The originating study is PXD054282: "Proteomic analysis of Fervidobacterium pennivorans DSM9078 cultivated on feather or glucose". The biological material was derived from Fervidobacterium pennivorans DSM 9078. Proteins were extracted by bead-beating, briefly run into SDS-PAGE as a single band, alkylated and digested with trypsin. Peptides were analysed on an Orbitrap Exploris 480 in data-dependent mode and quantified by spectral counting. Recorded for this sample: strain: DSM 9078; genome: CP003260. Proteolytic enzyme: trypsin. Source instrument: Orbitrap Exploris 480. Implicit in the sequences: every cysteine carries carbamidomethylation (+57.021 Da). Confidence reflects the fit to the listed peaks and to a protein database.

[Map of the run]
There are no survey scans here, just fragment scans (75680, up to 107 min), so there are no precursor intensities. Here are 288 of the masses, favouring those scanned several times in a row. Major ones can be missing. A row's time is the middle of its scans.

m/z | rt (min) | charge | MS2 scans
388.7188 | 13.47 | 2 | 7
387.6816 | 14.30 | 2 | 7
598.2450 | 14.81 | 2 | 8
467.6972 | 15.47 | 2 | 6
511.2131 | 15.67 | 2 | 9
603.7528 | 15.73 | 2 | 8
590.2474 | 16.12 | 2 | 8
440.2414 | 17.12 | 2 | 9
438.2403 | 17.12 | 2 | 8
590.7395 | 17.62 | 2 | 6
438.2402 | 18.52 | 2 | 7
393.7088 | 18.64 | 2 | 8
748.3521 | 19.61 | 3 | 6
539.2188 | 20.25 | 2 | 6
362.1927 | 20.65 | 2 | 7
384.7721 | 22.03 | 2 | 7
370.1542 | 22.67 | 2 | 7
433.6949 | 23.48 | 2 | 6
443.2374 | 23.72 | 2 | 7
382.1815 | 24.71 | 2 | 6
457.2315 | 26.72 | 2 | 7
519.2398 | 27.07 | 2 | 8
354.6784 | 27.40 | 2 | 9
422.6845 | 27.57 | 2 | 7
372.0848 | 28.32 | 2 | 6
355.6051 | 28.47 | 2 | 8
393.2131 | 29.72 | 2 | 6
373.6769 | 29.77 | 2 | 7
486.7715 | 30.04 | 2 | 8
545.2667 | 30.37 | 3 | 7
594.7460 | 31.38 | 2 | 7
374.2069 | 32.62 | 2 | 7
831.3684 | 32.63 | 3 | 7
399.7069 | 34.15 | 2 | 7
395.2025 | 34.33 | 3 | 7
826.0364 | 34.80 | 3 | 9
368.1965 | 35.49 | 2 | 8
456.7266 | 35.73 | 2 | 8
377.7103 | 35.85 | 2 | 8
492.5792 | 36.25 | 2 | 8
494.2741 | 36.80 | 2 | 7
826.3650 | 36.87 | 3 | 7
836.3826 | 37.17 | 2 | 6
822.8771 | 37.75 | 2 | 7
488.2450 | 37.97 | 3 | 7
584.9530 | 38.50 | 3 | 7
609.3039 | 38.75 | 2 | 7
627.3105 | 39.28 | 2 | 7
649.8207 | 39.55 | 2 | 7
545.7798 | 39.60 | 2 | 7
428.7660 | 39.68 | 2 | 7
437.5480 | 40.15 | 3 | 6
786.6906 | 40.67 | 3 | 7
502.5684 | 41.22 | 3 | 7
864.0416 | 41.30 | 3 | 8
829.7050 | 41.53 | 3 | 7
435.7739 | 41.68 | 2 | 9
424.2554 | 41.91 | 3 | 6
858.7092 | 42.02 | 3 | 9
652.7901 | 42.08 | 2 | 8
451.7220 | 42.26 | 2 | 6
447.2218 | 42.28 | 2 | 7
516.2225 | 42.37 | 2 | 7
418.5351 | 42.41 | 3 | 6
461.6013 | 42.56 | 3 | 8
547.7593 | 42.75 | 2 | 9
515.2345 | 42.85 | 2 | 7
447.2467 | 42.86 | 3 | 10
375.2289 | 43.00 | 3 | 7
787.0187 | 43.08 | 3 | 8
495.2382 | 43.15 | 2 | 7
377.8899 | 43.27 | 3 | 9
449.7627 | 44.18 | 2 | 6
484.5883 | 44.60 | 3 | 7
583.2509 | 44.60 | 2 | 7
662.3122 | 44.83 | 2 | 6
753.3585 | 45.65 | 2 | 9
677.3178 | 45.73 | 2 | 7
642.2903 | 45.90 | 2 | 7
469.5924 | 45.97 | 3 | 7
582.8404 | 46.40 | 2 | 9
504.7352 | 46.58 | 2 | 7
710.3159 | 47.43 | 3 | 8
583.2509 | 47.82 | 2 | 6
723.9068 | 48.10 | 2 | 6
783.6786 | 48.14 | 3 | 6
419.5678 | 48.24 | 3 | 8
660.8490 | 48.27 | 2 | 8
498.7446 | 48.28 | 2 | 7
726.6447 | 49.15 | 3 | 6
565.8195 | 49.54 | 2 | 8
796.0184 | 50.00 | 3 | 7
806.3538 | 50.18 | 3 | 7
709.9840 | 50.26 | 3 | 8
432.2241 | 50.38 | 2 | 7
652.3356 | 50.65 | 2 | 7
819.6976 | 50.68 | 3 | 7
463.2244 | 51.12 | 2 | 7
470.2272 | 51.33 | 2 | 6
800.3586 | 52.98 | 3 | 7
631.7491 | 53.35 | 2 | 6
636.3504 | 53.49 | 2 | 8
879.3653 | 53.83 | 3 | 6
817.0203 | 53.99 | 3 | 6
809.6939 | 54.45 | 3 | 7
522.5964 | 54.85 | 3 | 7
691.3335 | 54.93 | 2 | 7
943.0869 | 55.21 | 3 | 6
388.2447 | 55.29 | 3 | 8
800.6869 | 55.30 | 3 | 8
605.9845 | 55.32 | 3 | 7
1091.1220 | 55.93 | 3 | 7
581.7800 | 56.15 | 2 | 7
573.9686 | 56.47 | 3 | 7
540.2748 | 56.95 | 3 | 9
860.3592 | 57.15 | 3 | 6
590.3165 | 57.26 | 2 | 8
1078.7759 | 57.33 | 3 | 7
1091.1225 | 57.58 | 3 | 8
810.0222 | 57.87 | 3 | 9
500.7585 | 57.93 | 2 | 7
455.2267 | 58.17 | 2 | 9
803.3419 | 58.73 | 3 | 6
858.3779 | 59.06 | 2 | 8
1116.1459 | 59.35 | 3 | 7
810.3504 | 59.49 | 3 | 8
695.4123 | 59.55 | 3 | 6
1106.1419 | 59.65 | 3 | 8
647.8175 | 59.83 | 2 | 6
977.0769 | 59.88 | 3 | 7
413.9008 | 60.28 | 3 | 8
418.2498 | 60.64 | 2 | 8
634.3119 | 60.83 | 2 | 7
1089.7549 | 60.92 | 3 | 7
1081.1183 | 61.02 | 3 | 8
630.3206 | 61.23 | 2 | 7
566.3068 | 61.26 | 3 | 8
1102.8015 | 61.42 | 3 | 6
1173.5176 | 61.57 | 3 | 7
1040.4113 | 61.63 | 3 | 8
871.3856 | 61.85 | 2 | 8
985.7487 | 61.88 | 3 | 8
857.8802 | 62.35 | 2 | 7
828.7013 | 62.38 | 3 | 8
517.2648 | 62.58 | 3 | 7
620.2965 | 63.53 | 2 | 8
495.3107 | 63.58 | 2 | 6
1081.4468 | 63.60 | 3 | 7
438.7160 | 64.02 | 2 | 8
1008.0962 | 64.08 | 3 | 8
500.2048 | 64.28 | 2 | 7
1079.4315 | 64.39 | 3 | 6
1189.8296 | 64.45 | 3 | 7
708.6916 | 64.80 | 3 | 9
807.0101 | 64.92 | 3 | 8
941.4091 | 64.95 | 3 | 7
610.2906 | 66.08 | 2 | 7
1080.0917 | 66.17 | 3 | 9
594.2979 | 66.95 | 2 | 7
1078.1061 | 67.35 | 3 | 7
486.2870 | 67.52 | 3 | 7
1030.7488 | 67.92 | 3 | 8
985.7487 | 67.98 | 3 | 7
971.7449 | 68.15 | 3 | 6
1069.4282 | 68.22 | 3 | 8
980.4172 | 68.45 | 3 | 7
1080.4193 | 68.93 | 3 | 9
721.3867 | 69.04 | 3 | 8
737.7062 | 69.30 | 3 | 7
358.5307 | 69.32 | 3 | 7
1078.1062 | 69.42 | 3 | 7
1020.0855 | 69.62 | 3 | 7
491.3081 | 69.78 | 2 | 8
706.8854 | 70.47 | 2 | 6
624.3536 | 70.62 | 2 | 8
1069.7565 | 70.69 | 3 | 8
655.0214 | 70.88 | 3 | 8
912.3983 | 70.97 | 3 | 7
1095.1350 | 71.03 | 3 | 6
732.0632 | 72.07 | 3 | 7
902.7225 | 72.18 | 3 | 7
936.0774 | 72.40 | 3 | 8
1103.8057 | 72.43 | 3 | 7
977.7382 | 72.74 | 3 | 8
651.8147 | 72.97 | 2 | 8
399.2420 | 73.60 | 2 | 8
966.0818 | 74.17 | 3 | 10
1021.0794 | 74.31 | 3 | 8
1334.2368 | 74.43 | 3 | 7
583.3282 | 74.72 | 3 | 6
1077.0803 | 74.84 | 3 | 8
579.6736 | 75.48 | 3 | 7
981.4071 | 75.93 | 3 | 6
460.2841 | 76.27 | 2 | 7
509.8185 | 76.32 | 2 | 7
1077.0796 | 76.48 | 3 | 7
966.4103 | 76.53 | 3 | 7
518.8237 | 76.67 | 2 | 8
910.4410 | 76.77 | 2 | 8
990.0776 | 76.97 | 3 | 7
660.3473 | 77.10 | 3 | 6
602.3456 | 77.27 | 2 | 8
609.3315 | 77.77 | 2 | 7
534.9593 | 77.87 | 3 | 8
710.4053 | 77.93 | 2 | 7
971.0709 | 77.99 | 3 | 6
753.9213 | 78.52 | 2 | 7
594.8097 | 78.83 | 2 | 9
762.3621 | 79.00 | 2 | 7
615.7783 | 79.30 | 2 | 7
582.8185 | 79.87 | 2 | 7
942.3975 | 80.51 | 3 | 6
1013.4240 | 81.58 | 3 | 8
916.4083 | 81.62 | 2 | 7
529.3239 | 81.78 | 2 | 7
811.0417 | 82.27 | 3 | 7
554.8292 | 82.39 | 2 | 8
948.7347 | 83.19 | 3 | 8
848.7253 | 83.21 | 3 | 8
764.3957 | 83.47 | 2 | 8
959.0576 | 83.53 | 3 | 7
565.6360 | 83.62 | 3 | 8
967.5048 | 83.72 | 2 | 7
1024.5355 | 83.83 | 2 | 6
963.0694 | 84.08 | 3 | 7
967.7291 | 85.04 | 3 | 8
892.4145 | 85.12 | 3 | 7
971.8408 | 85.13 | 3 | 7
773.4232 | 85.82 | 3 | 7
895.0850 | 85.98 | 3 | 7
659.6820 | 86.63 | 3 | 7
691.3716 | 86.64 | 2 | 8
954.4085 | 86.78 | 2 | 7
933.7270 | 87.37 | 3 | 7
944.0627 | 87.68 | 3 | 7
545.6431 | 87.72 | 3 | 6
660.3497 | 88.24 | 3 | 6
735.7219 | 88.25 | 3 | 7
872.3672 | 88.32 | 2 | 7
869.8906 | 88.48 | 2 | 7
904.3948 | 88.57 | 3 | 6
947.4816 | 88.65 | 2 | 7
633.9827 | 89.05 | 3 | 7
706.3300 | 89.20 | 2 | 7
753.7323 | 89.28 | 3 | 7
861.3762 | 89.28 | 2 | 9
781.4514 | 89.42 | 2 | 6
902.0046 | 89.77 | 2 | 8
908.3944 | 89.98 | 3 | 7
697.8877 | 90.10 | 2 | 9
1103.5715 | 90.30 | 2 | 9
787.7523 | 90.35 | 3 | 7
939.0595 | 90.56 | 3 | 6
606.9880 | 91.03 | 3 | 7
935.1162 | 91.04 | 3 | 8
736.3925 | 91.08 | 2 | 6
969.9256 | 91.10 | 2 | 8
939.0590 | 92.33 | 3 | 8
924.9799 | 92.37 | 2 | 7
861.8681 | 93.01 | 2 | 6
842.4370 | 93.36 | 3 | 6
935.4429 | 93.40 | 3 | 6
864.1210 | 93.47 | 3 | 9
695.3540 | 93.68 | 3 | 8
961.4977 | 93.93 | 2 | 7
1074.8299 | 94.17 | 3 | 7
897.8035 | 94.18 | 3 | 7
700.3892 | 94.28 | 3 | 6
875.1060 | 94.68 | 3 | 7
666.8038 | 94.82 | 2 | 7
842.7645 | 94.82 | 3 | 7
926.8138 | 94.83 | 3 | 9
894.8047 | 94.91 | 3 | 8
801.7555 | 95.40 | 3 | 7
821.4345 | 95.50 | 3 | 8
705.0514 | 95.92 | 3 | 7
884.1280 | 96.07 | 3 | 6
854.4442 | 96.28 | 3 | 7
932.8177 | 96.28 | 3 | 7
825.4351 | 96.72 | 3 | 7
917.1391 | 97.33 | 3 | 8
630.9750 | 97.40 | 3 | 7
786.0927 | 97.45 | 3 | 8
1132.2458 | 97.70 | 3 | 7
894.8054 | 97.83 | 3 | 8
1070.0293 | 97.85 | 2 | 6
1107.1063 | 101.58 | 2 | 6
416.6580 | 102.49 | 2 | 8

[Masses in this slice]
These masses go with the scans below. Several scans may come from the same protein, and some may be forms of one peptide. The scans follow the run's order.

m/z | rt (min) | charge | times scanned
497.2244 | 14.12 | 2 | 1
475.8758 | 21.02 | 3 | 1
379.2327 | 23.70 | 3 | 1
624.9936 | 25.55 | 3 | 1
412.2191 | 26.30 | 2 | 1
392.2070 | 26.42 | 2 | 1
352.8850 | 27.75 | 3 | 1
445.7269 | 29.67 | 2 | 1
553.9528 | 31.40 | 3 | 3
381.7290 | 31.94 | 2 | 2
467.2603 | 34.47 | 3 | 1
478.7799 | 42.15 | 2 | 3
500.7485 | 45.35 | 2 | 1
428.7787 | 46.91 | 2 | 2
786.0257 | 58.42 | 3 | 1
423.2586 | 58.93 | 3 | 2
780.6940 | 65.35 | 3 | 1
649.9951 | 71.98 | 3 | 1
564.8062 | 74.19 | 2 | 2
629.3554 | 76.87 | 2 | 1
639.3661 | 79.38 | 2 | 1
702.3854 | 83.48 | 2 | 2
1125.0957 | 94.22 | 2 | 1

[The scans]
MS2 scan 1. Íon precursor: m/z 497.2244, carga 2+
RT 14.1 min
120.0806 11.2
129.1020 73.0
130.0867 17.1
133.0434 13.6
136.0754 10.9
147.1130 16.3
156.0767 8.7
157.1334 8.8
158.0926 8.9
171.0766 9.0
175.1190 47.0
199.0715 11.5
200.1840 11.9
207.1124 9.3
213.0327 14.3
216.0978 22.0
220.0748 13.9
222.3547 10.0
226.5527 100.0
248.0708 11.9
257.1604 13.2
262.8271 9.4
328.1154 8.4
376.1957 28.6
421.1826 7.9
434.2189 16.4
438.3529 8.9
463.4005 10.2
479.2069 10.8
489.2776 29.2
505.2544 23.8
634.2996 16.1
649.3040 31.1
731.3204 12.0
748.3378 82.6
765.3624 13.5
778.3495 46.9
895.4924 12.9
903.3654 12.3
Matches:
  TNECLSNR (confidence 99%)
Source protein: cysteine synthase (Ferpe_0516, H9UAW1)
Peak labels: y(1) 175.1190; y(6) 778.3495; y(5) 649.3040; y(4) 489.2776; y(3) 376.1957; b(2) 216.0978; Imm-C(cam) 133.0434; b(2)-17 199.0715; y(1)-17 158.0926; b(3)-17 328.1154

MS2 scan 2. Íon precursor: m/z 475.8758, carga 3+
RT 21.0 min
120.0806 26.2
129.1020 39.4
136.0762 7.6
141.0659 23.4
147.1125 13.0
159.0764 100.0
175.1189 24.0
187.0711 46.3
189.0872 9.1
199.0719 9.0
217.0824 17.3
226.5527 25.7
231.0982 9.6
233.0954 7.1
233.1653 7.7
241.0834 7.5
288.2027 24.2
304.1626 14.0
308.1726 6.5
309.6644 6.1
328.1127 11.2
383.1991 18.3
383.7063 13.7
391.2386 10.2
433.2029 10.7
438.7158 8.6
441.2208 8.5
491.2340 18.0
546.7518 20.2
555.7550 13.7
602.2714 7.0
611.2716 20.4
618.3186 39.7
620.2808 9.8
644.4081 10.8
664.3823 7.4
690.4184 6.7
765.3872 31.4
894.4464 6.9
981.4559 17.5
Matches:
  DAEESEFGKEER (confidence 99%)
Source protein: Leucine--tRNA ligase (leuS, H9U9L7)
Peak labels: a(2) 159.0764; b(2) 187.0711; y(5) 618.3186; y(6) 765.3872; Imm-F 120.0806; y(1) 175.1189; y(10)-18^2 611.2716; y(9)-18^2 546.7518; y(6)^2 383.1991; y(8)^2 491.2340; y(8) 981.4559; int(ES) 217.0824; y(2) 304.1626; y(9)^2 555.7550; y(3) 433.2029; y(10)^2 620.2808; int(ES-28) 189.0872; int(ES-18) 199.0719; y(7)-18^2 438.7158; y(5)^2 309.6644

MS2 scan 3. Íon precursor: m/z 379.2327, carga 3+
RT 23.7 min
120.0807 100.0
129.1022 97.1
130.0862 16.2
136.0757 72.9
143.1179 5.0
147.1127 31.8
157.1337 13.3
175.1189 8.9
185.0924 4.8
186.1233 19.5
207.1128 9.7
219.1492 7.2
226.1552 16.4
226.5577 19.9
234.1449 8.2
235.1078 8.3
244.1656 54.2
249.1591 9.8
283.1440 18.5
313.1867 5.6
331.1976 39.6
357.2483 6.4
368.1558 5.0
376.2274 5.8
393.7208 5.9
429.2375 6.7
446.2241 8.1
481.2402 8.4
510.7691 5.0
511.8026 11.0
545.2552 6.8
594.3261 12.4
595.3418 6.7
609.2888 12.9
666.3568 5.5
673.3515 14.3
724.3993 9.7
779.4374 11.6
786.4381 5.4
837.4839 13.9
Matches:
  IGKLETHLPK (confidence 99%)
Source protein: Transcription termination/antitermination protein NusA (nusA, H9UC04)
Peak labels: y(1)-18 129.1022; y(2) 244.1656; y(1) 147.1127; y(2)-18 226.1552; y(1)-17 130.0862; y(7) 837.4839; b(7) 779.4374; y(9)^2 511.8026; y(6) 724.3993; int(LETH) 481.2402; y(3) 357.2483; int(ETH) 368.1558; a(2) 143.1179

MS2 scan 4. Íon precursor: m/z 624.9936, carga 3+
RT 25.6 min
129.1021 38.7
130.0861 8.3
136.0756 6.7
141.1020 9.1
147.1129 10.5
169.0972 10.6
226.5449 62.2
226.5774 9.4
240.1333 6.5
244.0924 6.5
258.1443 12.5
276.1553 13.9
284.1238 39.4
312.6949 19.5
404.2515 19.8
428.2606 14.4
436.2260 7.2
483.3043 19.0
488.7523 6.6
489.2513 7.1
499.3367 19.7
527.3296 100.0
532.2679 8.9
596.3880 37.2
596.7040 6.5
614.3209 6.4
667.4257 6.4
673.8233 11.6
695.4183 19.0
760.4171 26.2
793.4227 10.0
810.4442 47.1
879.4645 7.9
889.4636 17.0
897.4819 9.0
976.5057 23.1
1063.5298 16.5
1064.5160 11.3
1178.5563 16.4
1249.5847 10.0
Matches:
  GRITVPADSSEDQIKEK (confidence 99%)
Source protein: Leucine--tRNA ligase (leuS, H9U9L7)
Peak labels: b(5) 527.3296; b(8) 810.4442; int(PAD) 284.1238; y(1)-18 129.1021; y(6) 760.4171; y(8) 976.5057; y(3) 404.2515; a(5) 499.3367; b(6)^2 312.6949; b(7) 695.4183; y(7) 889.4636; y(9) 1063.5298; y(10) 1178.5563; b(4) 428.2606; y(2) 276.1553; y(2)-18 258.1443; y(12)^2 673.8233; int(PA) 169.0972; y(1) 147.1129; b(8)-17 793.4227; y(11) 1249.5847; int(PA-28) 141.1020; b(9) 897.4819; y(9)^2 532.2679; y(1)-17 130.0861; b(9)-18 879.4645; y(7)-18^2 436.2260; y(8)^2 iso1 489.2513; y(8)^2 488.7523; int(DQ) 244.0924; a(7) 667.4257

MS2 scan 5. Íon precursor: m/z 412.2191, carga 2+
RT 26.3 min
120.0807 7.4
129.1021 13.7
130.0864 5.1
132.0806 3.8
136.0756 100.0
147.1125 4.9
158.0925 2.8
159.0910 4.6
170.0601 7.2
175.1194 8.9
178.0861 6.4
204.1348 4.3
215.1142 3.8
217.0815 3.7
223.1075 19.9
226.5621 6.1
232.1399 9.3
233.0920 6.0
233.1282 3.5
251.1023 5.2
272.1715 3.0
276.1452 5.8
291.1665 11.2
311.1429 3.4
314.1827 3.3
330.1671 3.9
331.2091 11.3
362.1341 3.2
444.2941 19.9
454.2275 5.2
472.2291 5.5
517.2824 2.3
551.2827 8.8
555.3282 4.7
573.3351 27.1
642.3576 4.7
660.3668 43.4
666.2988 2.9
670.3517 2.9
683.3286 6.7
Matches:
  YSELVGR (confidence 99%)
Source protein: Transcription termination/antitermination protein NusA (nusA, H9UC04)
Peak labels: Imm-Y 136.0756; y(6) 660.3668; y(5) 573.3351; a(2) 223.1075; y(4) 444.2941; y(3) 331.2091; y(2) 232.1399; y(1) 175.1194; b(2)-18 233.0920; b(2) 251.1023; y(5)-18 555.3282; y(6)-18 642.3576; int(SEL) 330.1671; y(2)-17 215.1142; int(SE) 217.0815; y(3)-17 314.1827; b(3)-18 362.1341; y(1)-17 158.0925
Further peaks fit a co-eluting peptide: WREPNPYSGK [z=3] - y(1) 147.1125; y(2) 204.1348; y(3) 291.1665; y(4) 454.2275; b(3) 472.2291; y(5) 551.2827; b(5) 683.3286

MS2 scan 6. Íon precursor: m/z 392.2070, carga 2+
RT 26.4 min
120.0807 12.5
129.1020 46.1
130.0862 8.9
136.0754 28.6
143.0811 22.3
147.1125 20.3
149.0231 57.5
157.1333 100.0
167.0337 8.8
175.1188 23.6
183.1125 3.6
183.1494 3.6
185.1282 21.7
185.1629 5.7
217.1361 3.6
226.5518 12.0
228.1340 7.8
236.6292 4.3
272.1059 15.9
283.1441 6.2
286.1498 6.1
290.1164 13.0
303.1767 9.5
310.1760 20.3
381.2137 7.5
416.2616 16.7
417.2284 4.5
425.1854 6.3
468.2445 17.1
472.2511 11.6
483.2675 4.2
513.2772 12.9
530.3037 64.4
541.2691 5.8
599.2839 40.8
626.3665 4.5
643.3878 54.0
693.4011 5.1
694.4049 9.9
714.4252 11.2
Matches:
  AIMSAYK (confidence 99%)
Source protein: Transcription termination/antitermination protein NusA (nusA, H9UC04)
Peak labels: a(2) 157.1333; y(1)-18 129.1020; y(5) 599.2839; Imm-Y 136.0754; b(2) 185.1282; y(2) 310.1760; y(1) 147.1125; y(4) 468.2445; int(MSA-18) 272.1059; int(MSA) 290.1164; y(1)-17 130.0862; y(3) 381.2137

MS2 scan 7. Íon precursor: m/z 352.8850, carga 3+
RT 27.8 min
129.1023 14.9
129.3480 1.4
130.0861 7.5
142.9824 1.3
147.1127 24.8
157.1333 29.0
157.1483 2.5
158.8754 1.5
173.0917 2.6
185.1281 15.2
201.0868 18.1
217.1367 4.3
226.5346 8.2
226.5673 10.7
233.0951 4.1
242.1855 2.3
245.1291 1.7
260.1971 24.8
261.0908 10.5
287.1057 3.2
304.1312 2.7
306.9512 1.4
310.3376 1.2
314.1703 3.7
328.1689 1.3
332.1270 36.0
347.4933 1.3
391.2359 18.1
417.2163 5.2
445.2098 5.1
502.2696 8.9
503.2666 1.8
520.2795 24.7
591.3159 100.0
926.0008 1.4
Matches: no peptide assigned

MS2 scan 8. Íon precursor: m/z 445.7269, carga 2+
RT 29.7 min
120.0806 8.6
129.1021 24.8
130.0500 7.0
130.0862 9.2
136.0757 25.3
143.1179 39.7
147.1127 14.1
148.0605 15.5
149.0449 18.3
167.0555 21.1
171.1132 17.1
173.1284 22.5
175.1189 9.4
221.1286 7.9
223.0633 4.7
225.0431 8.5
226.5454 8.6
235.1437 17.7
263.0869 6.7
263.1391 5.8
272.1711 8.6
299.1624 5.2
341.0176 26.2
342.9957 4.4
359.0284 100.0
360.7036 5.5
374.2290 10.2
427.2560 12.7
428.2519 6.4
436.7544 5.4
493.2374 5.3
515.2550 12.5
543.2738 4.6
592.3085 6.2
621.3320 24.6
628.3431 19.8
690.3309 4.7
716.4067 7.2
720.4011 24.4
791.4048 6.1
Matches:
  EKGISIDE (confidence 55%)
Source protein: Transcription termination/antitermination protein NusA (nusA, H9UC04), if the peptide is right
Peak labels: y(1) 148.0605; y(1)-18 130.0500; y(2) 263.0869; b(4) 428.2519

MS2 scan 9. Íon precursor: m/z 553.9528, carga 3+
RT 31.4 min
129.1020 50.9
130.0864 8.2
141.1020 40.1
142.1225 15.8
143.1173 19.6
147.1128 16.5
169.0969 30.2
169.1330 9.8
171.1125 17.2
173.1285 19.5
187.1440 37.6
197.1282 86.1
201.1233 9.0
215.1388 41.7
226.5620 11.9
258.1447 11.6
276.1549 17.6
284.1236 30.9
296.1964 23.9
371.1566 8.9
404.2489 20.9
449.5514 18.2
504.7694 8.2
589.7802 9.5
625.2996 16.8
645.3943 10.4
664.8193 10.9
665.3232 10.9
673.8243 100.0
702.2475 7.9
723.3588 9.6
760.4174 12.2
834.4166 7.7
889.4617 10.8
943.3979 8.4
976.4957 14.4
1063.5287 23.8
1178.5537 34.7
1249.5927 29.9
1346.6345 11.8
Against scan 4, this peptide measures about 213.12 Da lighter. Recurring here: that scan's y(3), y(6), y(7), y(8), y(9), y(10), y(11) and y(12)^2. Moved by the same mass: scan 4's b(4) to 215.1388 (b(2) here).
Matches:
  ITVPADSSEDQIKEK (confidence 99%)
Source protein: Leucine--tRNA ligase (leuS, H9U9L7)
Peak labels: y(12)^2 673.8243; b(2)-18 197.1282; y(1)-18 129.1020; b(2) 215.1388; int(PA-28) 141.1020; a(2) 187.1440; y(10) 1178.5537; int(PAD) 284.1236; int(PA) 169.0969; y(11) 1249.5927; b(3)-18 296.1964; y(9) 1063.5287; y(3) 404.2489; int(TV-28) 173.1285; y(12)^3 449.5514; y(2) 276.1549; y(11)^2 625.2996; y(1) 147.1128; y(8) 976.4957; y(6) 760.4174; y(12) 1346.6345; y(2)-18 258.1447; y(12)-18^2 664.8193; y(12)-18^2 iso1 665.3232; y(7) 889.4617; y(5) 645.3943; y(13)^2 723.3588; y(10)^2 589.7802; int(TV) 201.1233; int(PADS) 371.1566; y(1)-17 130.0864

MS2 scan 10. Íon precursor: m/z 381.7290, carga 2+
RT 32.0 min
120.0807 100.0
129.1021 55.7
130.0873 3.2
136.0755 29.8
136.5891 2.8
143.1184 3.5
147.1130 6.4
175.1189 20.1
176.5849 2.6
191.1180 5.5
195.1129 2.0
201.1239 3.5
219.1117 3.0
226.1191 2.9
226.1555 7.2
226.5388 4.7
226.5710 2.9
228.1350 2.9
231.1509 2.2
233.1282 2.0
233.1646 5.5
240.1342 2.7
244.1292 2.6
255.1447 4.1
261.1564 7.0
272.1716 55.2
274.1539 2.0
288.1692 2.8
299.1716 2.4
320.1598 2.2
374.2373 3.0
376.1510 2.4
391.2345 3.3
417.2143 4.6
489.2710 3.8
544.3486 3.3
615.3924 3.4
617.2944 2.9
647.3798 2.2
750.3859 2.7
Matches:
  FAVQVAK (confidence 85%)
Source protein: Transcription termination/antitermination protein NusA (nusA, H9UC04)
Peak labels: Imm-F 120.0807; y(1)-18 129.1021; y(1) 147.1130; a(2) 191.1180; y(2)-17 201.1239; y(6) 615.3924; y(5) 544.3486; y(1)-17 130.0873; b(2) 219.1117; int(AVQ) 299.1716

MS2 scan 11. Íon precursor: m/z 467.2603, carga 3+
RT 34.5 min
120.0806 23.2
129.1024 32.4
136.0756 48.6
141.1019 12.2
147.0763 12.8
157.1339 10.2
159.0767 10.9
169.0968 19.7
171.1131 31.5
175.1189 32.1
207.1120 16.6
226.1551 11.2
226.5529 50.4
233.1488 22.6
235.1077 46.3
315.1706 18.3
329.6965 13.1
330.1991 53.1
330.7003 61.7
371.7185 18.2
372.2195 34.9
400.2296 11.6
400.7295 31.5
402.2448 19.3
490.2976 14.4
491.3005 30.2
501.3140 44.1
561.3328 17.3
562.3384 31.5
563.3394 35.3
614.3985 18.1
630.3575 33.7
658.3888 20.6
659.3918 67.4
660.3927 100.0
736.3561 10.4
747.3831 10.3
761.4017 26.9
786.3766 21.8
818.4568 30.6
Matches:
  TGERNVEIVINR (confidence 99%)
Source protein: Transcription termination/antitermination protein NusA (nusA, H9UC04)
Peak labels: y(4) 501.3140; y(6)^2 372.2195; y(1) 175.1189; b(7) 786.3766; y(3) 402.2448; y(5) 614.3985; b(2) 159.0767

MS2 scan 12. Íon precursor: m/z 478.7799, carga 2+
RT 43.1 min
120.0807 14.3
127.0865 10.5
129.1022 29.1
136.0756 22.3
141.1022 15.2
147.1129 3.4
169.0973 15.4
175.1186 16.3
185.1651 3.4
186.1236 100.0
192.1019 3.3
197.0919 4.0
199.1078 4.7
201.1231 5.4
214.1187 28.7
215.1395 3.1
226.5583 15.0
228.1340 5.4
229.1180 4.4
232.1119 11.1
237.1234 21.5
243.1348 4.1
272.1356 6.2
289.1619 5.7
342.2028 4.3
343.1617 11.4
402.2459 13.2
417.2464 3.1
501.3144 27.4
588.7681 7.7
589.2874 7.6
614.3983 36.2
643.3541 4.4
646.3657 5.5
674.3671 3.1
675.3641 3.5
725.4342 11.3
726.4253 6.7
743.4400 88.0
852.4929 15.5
Against scan 11, this peptide measures about 443.21 Da lighter. Shared peaks include scan 11's y(1), y(3), y(4) and y(5). Shifted by that mass: scan 11's b(7) to 343.1617 (b(3) here).
Matches:
  NVEIVINR (confidence 99%)
Source protein: Transcription termination/antitermination protein NusA (nusA, H9UC04)
Peak labels: a(2) 186.1236; y(6) 743.4400; y(5) 614.3983; b(2) 214.1187; y(4) 501.3144; y(1) 175.1186; y(3) 402.2459; b(3) 343.1617; y(6)-18 725.4342; y(2)-17 272.1356; y(2) 289.1619; int(VE-28) 201.1231; int(IN) 228.1340; int(VE) 229.1180; int(VEI) 342.2028; int(EI) 243.1348; b(2)-17 197.0919; int(EI-28) 215.1395

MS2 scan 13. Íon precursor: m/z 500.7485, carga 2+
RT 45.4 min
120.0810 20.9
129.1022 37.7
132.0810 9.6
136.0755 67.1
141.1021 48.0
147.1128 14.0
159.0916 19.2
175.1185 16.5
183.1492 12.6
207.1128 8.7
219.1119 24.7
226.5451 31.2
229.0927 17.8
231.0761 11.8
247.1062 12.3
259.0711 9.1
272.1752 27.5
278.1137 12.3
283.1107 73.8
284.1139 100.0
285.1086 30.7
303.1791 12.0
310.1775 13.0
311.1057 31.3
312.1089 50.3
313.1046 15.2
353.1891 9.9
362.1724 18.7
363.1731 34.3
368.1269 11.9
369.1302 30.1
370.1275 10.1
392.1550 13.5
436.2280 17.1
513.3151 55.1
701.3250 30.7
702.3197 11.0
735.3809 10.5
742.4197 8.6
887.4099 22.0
Matches:
  LWNNYYK (confidence 98%)
Source protein: Leucine--tRNA ligase (leuS, H9U9L7)
Peak labels: Imm-Y 136.0755; y(1)-18 129.1022; y(5) 701.3250; a(2) 272.1752; y(6) 887.4099; Imm-W 159.0916; y(1) 147.1128; y(2) 310.1775

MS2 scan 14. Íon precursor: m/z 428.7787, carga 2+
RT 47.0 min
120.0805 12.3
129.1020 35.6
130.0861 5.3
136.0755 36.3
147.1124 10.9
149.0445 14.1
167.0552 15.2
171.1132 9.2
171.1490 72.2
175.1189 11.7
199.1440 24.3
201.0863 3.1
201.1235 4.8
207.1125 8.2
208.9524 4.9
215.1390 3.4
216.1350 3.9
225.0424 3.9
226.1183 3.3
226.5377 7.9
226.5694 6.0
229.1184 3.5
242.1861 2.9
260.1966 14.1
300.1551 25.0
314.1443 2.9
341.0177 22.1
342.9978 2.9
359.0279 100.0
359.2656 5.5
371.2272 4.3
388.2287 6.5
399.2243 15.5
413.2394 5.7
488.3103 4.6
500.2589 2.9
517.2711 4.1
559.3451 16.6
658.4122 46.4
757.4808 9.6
Matches:
  VVVAEVLK (confidence 99%)
Source protein: Transcription termination/antitermination protein NusA (nusA, H9UC04)
Peak labels: a(2) 171.1490; y(6) 658.4122; y(1)-18 129.1020; int(VAE) 300.1551; b(2) 199.1440; y(5) 559.3451; int(VVAE) 399.2243; y(2) 260.1966; y(1) 147.1124; y(7) 757.4808; int(AEVL) 413.2394; y(3) 359.2656; y(1)-17 130.0861; y(4) 488.3103; y(2)-18 242.1861

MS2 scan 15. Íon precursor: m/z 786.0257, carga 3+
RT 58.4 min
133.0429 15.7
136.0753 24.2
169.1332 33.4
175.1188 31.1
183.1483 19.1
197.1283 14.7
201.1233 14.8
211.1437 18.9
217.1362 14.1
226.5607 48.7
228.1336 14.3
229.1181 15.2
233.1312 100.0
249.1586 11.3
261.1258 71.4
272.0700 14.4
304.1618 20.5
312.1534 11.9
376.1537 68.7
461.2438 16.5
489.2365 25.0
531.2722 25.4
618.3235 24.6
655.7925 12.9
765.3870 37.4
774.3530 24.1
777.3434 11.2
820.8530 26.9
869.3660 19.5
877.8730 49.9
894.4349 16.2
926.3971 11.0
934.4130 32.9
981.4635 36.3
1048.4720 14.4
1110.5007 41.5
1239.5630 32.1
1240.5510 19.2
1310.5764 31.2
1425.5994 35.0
Compared with scan 2, the neutral mass is about 930.45 Da heavier. Recurring here: scan 2's y(1), y(2), y(5), y(6) and y(8).
Matches:
  M[Oxidation]LDIINSQDAEESEFGKEER (confidence 99%)
Source protein: Leucine--tRNA ligase (leuS, H9U9L7)
Peak labels: a(2) 233.1312; b(2) 261.1258; b(3) 376.1537; y(15)^2 877.8730; y(9) 1110.5007; y(6) 765.3870; y(8) 981.4635; y(12) 1425.5994; y(16)^2 934.4130; y(10) 1239.5630; y(11) 1310.5764; y(1) 175.1188; y(14)^2 820.8530; b(4) 489.2365; y(5) 618.3235; y(2) 304.1618; y(15)-17^2 869.3660; a(4) 461.2438; y(7) 894.4349; int(LD) 229.1181; int(LD-28) 201.1233; b(2)-64 197.1283; y(18)^2 1048.4720; int(IN) 228.1336; y(11)^2 655.7925; b(3)-64 312.1534; y(13)^2 777.3434

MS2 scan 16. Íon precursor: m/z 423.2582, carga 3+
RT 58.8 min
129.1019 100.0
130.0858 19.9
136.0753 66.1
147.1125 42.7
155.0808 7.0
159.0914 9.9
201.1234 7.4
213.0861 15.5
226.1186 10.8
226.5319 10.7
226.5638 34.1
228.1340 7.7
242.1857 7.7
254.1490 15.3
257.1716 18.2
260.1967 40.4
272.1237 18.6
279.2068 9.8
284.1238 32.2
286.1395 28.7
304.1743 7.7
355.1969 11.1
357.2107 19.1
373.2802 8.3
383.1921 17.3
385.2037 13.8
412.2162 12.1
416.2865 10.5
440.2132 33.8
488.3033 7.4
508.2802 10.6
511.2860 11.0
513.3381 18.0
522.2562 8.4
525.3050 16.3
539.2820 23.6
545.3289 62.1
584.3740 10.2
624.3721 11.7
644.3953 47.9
Matches:
  IKPDAVVGDIIK (confidence 99%)
Source protein: Transcription termination/antitermination protein NusA (nusA, H9UC04)
Peak labels: y(1)-18 129.1019; y(5) 545.3289; y(6) 644.3953; y(1) 147.1125; y(2) 260.1967; int(PDA) 284.1238; int(DAV) 286.1395; int(PDAVVG) 539.2820; y(1)-17 130.0858; int(VGD) 272.1237; int(PDAV) 383.1921; b(5) 525.3050; b(5)-18^2 254.1490; int(KPDA) 412.2162; b(6) 624.3721; b(5)-17 508.2802; y(3) 373.2802; b(6)-17^2 304.1743; b(2) 242.1857; y(4) 488.3033

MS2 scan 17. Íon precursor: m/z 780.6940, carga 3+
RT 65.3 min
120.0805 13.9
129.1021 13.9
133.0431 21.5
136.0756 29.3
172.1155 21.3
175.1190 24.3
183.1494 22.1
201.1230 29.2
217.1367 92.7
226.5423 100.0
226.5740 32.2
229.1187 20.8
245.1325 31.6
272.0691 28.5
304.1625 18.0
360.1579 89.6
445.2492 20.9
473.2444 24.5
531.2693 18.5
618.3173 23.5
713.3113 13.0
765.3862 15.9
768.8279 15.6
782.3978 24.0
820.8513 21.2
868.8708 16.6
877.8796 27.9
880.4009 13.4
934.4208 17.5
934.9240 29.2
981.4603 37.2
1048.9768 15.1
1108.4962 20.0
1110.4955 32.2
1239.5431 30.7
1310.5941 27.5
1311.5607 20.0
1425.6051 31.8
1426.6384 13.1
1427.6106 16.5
Against scan 15, this peptide measures about 16.00 Da lighter. The peaks in common include that scan's y(8), y(9), y(10), y(11), y(12), y(14)^2, y(15)^2 and y(16)^2. Moved by the same mass: scan 15's b(2) to 245.1325, b(3) to 360.1579, b(4) to 473.2444.
Matches:
  MLDIINSQDAEESEFGKEER (confidence 99%)
Source protein: Leucine--tRNA ligase (leuS, H9U9L7)
Peak labels: a(2) 217.1367; b(3) 360.1579; y(8) 981.4603; y(9) 1110.4955; y(12) 1425.6051; b(2) 245.1325; y(10) 1239.5431; y(16)^2 iso1 934.9240; int(LD-28) 201.1230; y(15)^2 877.8796; y(11) 1310.5941; b(4) 473.2444; y(1) 175.1190; y(5) 618.3173; y(14)^2 820.8513; a(4) 445.2492; int(LD) 229.1187; y(2) 304.1625; y(16)^2 934.4208; y(15)-18^2 868.8708; y(6) 765.3862; y(13)-17^2 768.8279; Imm-F 120.0805; y(12)^2 713.3113

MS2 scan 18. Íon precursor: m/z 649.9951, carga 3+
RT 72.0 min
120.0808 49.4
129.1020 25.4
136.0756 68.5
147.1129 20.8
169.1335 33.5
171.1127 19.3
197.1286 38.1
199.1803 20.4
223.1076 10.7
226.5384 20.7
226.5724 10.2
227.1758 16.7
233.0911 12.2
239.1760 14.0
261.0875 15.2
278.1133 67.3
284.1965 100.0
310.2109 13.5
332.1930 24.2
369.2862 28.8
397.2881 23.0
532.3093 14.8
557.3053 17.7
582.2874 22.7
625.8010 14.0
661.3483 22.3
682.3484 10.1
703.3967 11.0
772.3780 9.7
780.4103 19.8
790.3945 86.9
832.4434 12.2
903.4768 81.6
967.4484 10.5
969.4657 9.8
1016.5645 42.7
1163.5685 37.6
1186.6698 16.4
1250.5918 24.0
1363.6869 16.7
Matches:
  KEWIPGEEFEQSDLIK (confidence 90%)
Source protein: Transcription termination/antitermination protein NusA (nusA, H9UC04)
Peak labels: Imm-F 120.0808; y(1)-18 129.1020; y(1) 147.1129; b(4) 557.3053; y(7) 832.4434; y(6) 703.3967; b(8) 969.4657
Further peaks fit a co-eluting peptide: LGLLIEETVNAK [z=2] - b(2) 171.1127; b(3) 284.1965; y(3) 332.1930; y(5) 532.3093; y(6) 661.3483; y(7) 790.3945; y(8) 903.4768; y(9) 1016.5645; y(11) 1186.6698

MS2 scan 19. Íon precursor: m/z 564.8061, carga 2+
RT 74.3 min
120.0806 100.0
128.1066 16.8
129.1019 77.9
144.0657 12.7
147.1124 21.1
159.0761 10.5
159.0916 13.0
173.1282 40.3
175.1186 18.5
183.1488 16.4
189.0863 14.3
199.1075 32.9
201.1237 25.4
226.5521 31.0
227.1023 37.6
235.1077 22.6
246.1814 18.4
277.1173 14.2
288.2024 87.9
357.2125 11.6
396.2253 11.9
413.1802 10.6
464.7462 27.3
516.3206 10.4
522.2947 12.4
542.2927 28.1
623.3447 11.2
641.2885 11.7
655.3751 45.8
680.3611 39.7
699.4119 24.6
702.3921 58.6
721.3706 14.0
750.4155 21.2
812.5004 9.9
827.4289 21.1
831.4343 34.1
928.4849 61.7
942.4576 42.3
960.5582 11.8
Matches:
  VTPEWLDIR (confidence 99%)
Source protein: Transcription termination/antitermination protein NusA (nusA, H9UC04)
Peak labels: y(2) 288.2024; y(7) 928.4849; y(5) 702.3921; a(2) 173.1282; y(6) 831.4343; y(7)^2 464.7462; b(2) 201.1237; y(1) 175.1186; Imm-W 159.0916; int(PEWLD) 641.2885; int(PEW) 413.1802

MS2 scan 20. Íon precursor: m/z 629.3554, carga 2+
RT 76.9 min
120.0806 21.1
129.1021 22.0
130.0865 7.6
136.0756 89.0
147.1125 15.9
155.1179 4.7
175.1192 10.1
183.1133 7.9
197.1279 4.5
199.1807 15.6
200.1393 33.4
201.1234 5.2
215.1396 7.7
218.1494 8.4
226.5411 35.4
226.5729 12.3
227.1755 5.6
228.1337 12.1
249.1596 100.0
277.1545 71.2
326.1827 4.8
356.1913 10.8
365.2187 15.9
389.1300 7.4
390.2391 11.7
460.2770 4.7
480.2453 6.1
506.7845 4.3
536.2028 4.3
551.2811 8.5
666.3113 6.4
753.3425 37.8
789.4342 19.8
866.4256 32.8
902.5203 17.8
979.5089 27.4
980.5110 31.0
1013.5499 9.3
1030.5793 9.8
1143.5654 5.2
Matches:
  NLQISLEEALK (confidence 95%)
Source protein: Transcription termination/antitermination protein NusA (nusA, H9UC04)
Peak labels: a(2) 200.1393; b(9)-18 980.5110; y(1)-18 129.1021; y(7) 789.4342; y(8) 902.5203; y(1) 147.1125; b(2) 228.1337; b(3) 356.1913; y(9) 1030.5793; y(9)-17 1013.5499; y(1)-17 130.0865; y(4) 460.2770; y(9)-18^2 506.7845

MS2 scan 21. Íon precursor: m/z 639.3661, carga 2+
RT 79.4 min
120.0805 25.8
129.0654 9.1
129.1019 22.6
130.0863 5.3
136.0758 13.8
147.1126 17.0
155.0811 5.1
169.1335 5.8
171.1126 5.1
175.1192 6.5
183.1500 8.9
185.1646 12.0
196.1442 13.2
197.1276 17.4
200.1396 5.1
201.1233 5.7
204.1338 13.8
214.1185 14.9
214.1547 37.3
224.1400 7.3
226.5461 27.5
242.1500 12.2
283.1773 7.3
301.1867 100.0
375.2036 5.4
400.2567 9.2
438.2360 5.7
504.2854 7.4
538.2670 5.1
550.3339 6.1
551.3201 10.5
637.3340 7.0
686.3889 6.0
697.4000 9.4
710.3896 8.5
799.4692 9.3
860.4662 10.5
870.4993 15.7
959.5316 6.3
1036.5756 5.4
Matches:
  QIVNIFYVPGK (confidence 99%)
Source protein: Leucine--tRNA ligase (leuS, H9U9L7)
Peak labels: y(3) 301.1867; a(2) 214.1547; Imm-F 120.0805; y(1)-18 129.1019; int(VP) 197.1276; y(1) 147.1126; int(VN) 214.1185; y(2) 204.1338; Imm-Y 136.0758; b(2) 242.1500; b(5)-17 551.3201; b(7)-18 860.4662; b(6)-18 697.4000; y(4) 400.2567; y(6) 710.3896; b(2)-18 224.1400; y(3)-18 283.1773; b(8)-18 959.5316; b(5)-18 550.3339; int(VP-28) 169.1335; b(4)-17 438.2360; int(NIF) 375.2036; y(9) 1036.5756; y(1)-17 130.0863; int(PG) 155.0811; int(NIFY) 538.2670

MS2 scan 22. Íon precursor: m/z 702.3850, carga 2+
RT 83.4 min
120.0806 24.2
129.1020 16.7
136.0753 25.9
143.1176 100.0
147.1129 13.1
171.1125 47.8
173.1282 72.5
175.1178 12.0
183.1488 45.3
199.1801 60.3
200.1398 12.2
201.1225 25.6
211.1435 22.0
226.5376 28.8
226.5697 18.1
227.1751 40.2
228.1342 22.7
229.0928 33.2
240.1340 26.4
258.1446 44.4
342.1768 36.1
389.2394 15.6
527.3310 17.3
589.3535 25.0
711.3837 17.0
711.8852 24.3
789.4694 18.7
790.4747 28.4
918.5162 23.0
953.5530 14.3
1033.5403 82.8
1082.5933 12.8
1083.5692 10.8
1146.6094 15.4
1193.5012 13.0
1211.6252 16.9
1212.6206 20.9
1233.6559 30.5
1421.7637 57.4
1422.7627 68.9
Matches:
  GISIDESISILEK (confidence 99%)
Source protein: Transcription termination/antitermination protein NusA (nusA, H9UC04)
Peak labels: a(2) 143.1176; y(9) 1033.5403; b(2) 171.1125; b(3) 258.1446; y(11) 1233.6559; b(3)-18 240.1340; y(5) 589.3535; y(8) 918.5162; y(7) 789.4694; y(1)-18 129.1020; y(3) 389.2394; y(1) 147.1129

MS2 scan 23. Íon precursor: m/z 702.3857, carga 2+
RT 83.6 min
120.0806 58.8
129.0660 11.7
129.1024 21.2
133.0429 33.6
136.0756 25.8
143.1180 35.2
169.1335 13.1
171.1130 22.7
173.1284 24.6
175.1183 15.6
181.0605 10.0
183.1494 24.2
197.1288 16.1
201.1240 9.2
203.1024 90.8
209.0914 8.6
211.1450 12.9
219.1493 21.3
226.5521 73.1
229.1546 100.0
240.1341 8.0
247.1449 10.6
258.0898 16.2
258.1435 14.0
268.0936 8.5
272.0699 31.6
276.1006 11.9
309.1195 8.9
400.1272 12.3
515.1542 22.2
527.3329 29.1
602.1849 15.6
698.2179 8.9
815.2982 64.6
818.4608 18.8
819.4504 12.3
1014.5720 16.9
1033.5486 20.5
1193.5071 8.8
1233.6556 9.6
The same precursor as scan 22 and at about the same time. Shared peaks include scan 22's b(2), b(3), y(9) and y(11).
Matches:
  GISIDESISILEK (confidence 90%)
Source protein: Transcription termination/antitermination protein NusA (nusA, H9UC04)
Peak labels: a(2) 143.1180; b(2) 171.1130; y(1)-18 129.1024; y(9) 1033.5486; b(3) 258.1435; y(11) 1233.6556; b(3)-18 240.1341

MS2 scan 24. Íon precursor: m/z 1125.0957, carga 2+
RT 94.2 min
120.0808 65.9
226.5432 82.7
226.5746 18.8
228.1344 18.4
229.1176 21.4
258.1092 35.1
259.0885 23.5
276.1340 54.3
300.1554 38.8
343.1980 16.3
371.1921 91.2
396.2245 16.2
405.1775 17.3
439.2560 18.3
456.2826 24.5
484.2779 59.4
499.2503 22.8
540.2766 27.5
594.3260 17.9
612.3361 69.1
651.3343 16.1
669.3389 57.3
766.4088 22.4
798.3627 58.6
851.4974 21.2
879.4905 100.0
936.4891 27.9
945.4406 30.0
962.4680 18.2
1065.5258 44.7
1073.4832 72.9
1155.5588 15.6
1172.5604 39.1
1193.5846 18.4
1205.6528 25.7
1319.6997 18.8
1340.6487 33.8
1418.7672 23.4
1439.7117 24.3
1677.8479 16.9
Matches: none found

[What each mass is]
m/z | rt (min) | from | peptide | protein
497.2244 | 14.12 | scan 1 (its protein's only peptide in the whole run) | TNECLSNR | cysteine synthase (H9UAW1) (rests on one peptide)
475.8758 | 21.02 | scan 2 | DAEESEFGKEER | leuS
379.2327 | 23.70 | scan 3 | IGKLETHLPK | nusA
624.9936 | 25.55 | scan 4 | GRITVPADSSEDQIKEK | leuS
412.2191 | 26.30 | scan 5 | YSELVGR | nusA
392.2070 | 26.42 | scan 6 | AIMSAYK | nusA
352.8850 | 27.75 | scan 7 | unknown | -
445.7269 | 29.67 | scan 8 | EKGISIDE (uncertain) | nusA, if the peptide is right
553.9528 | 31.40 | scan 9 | ITVPADSSEDQIKEK | leuS
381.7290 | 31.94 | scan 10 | FAVQVAK | nusA
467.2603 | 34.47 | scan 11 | TGERNVEIVINR | nusA
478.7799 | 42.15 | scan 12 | NVEIVINR | nusA
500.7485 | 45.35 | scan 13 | LWNNYYK | leuS
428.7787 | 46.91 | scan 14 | VVVAEVLK | nusA
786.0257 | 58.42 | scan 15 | M[Oxidation]LDIINSQDAEESEFGKEER | leuS
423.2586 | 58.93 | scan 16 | IKPDAVVGDIIK | nusA
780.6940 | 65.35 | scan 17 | MLDIINSQDAEESEFGKEER | leuS
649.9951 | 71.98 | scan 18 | KEWIPGEEFEQSDLIK | nusA
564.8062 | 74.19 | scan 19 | VTPEWLDIR | nusA
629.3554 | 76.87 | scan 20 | NLQISLEEALK | nusA
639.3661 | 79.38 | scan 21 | QIVNIFYVPGK | leuS
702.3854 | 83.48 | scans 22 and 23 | GISIDESISILEK | nusA
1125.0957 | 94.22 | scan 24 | unknown | -

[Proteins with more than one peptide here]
- Scans 2, 4, 9, 13, 15, 17 and 21: 6 peptides of Leucine--tRNA ligase (leuS, H9U9L7). These scans cover residues 632-658, 772-788 and 801-811 of its 818 residues.
- Scans 3, 5, 6, 10, 11, 12, 14, 16, 18, 19, 20, 22 and 23: 12 peptides of Transcription termination/antitermination protein NusA (nusA, H9UC04). These scans cover residues 18-37, 40-51, 72-94, 105-111 and 130-179 of its 344 residues. Scan 8 may belong here too.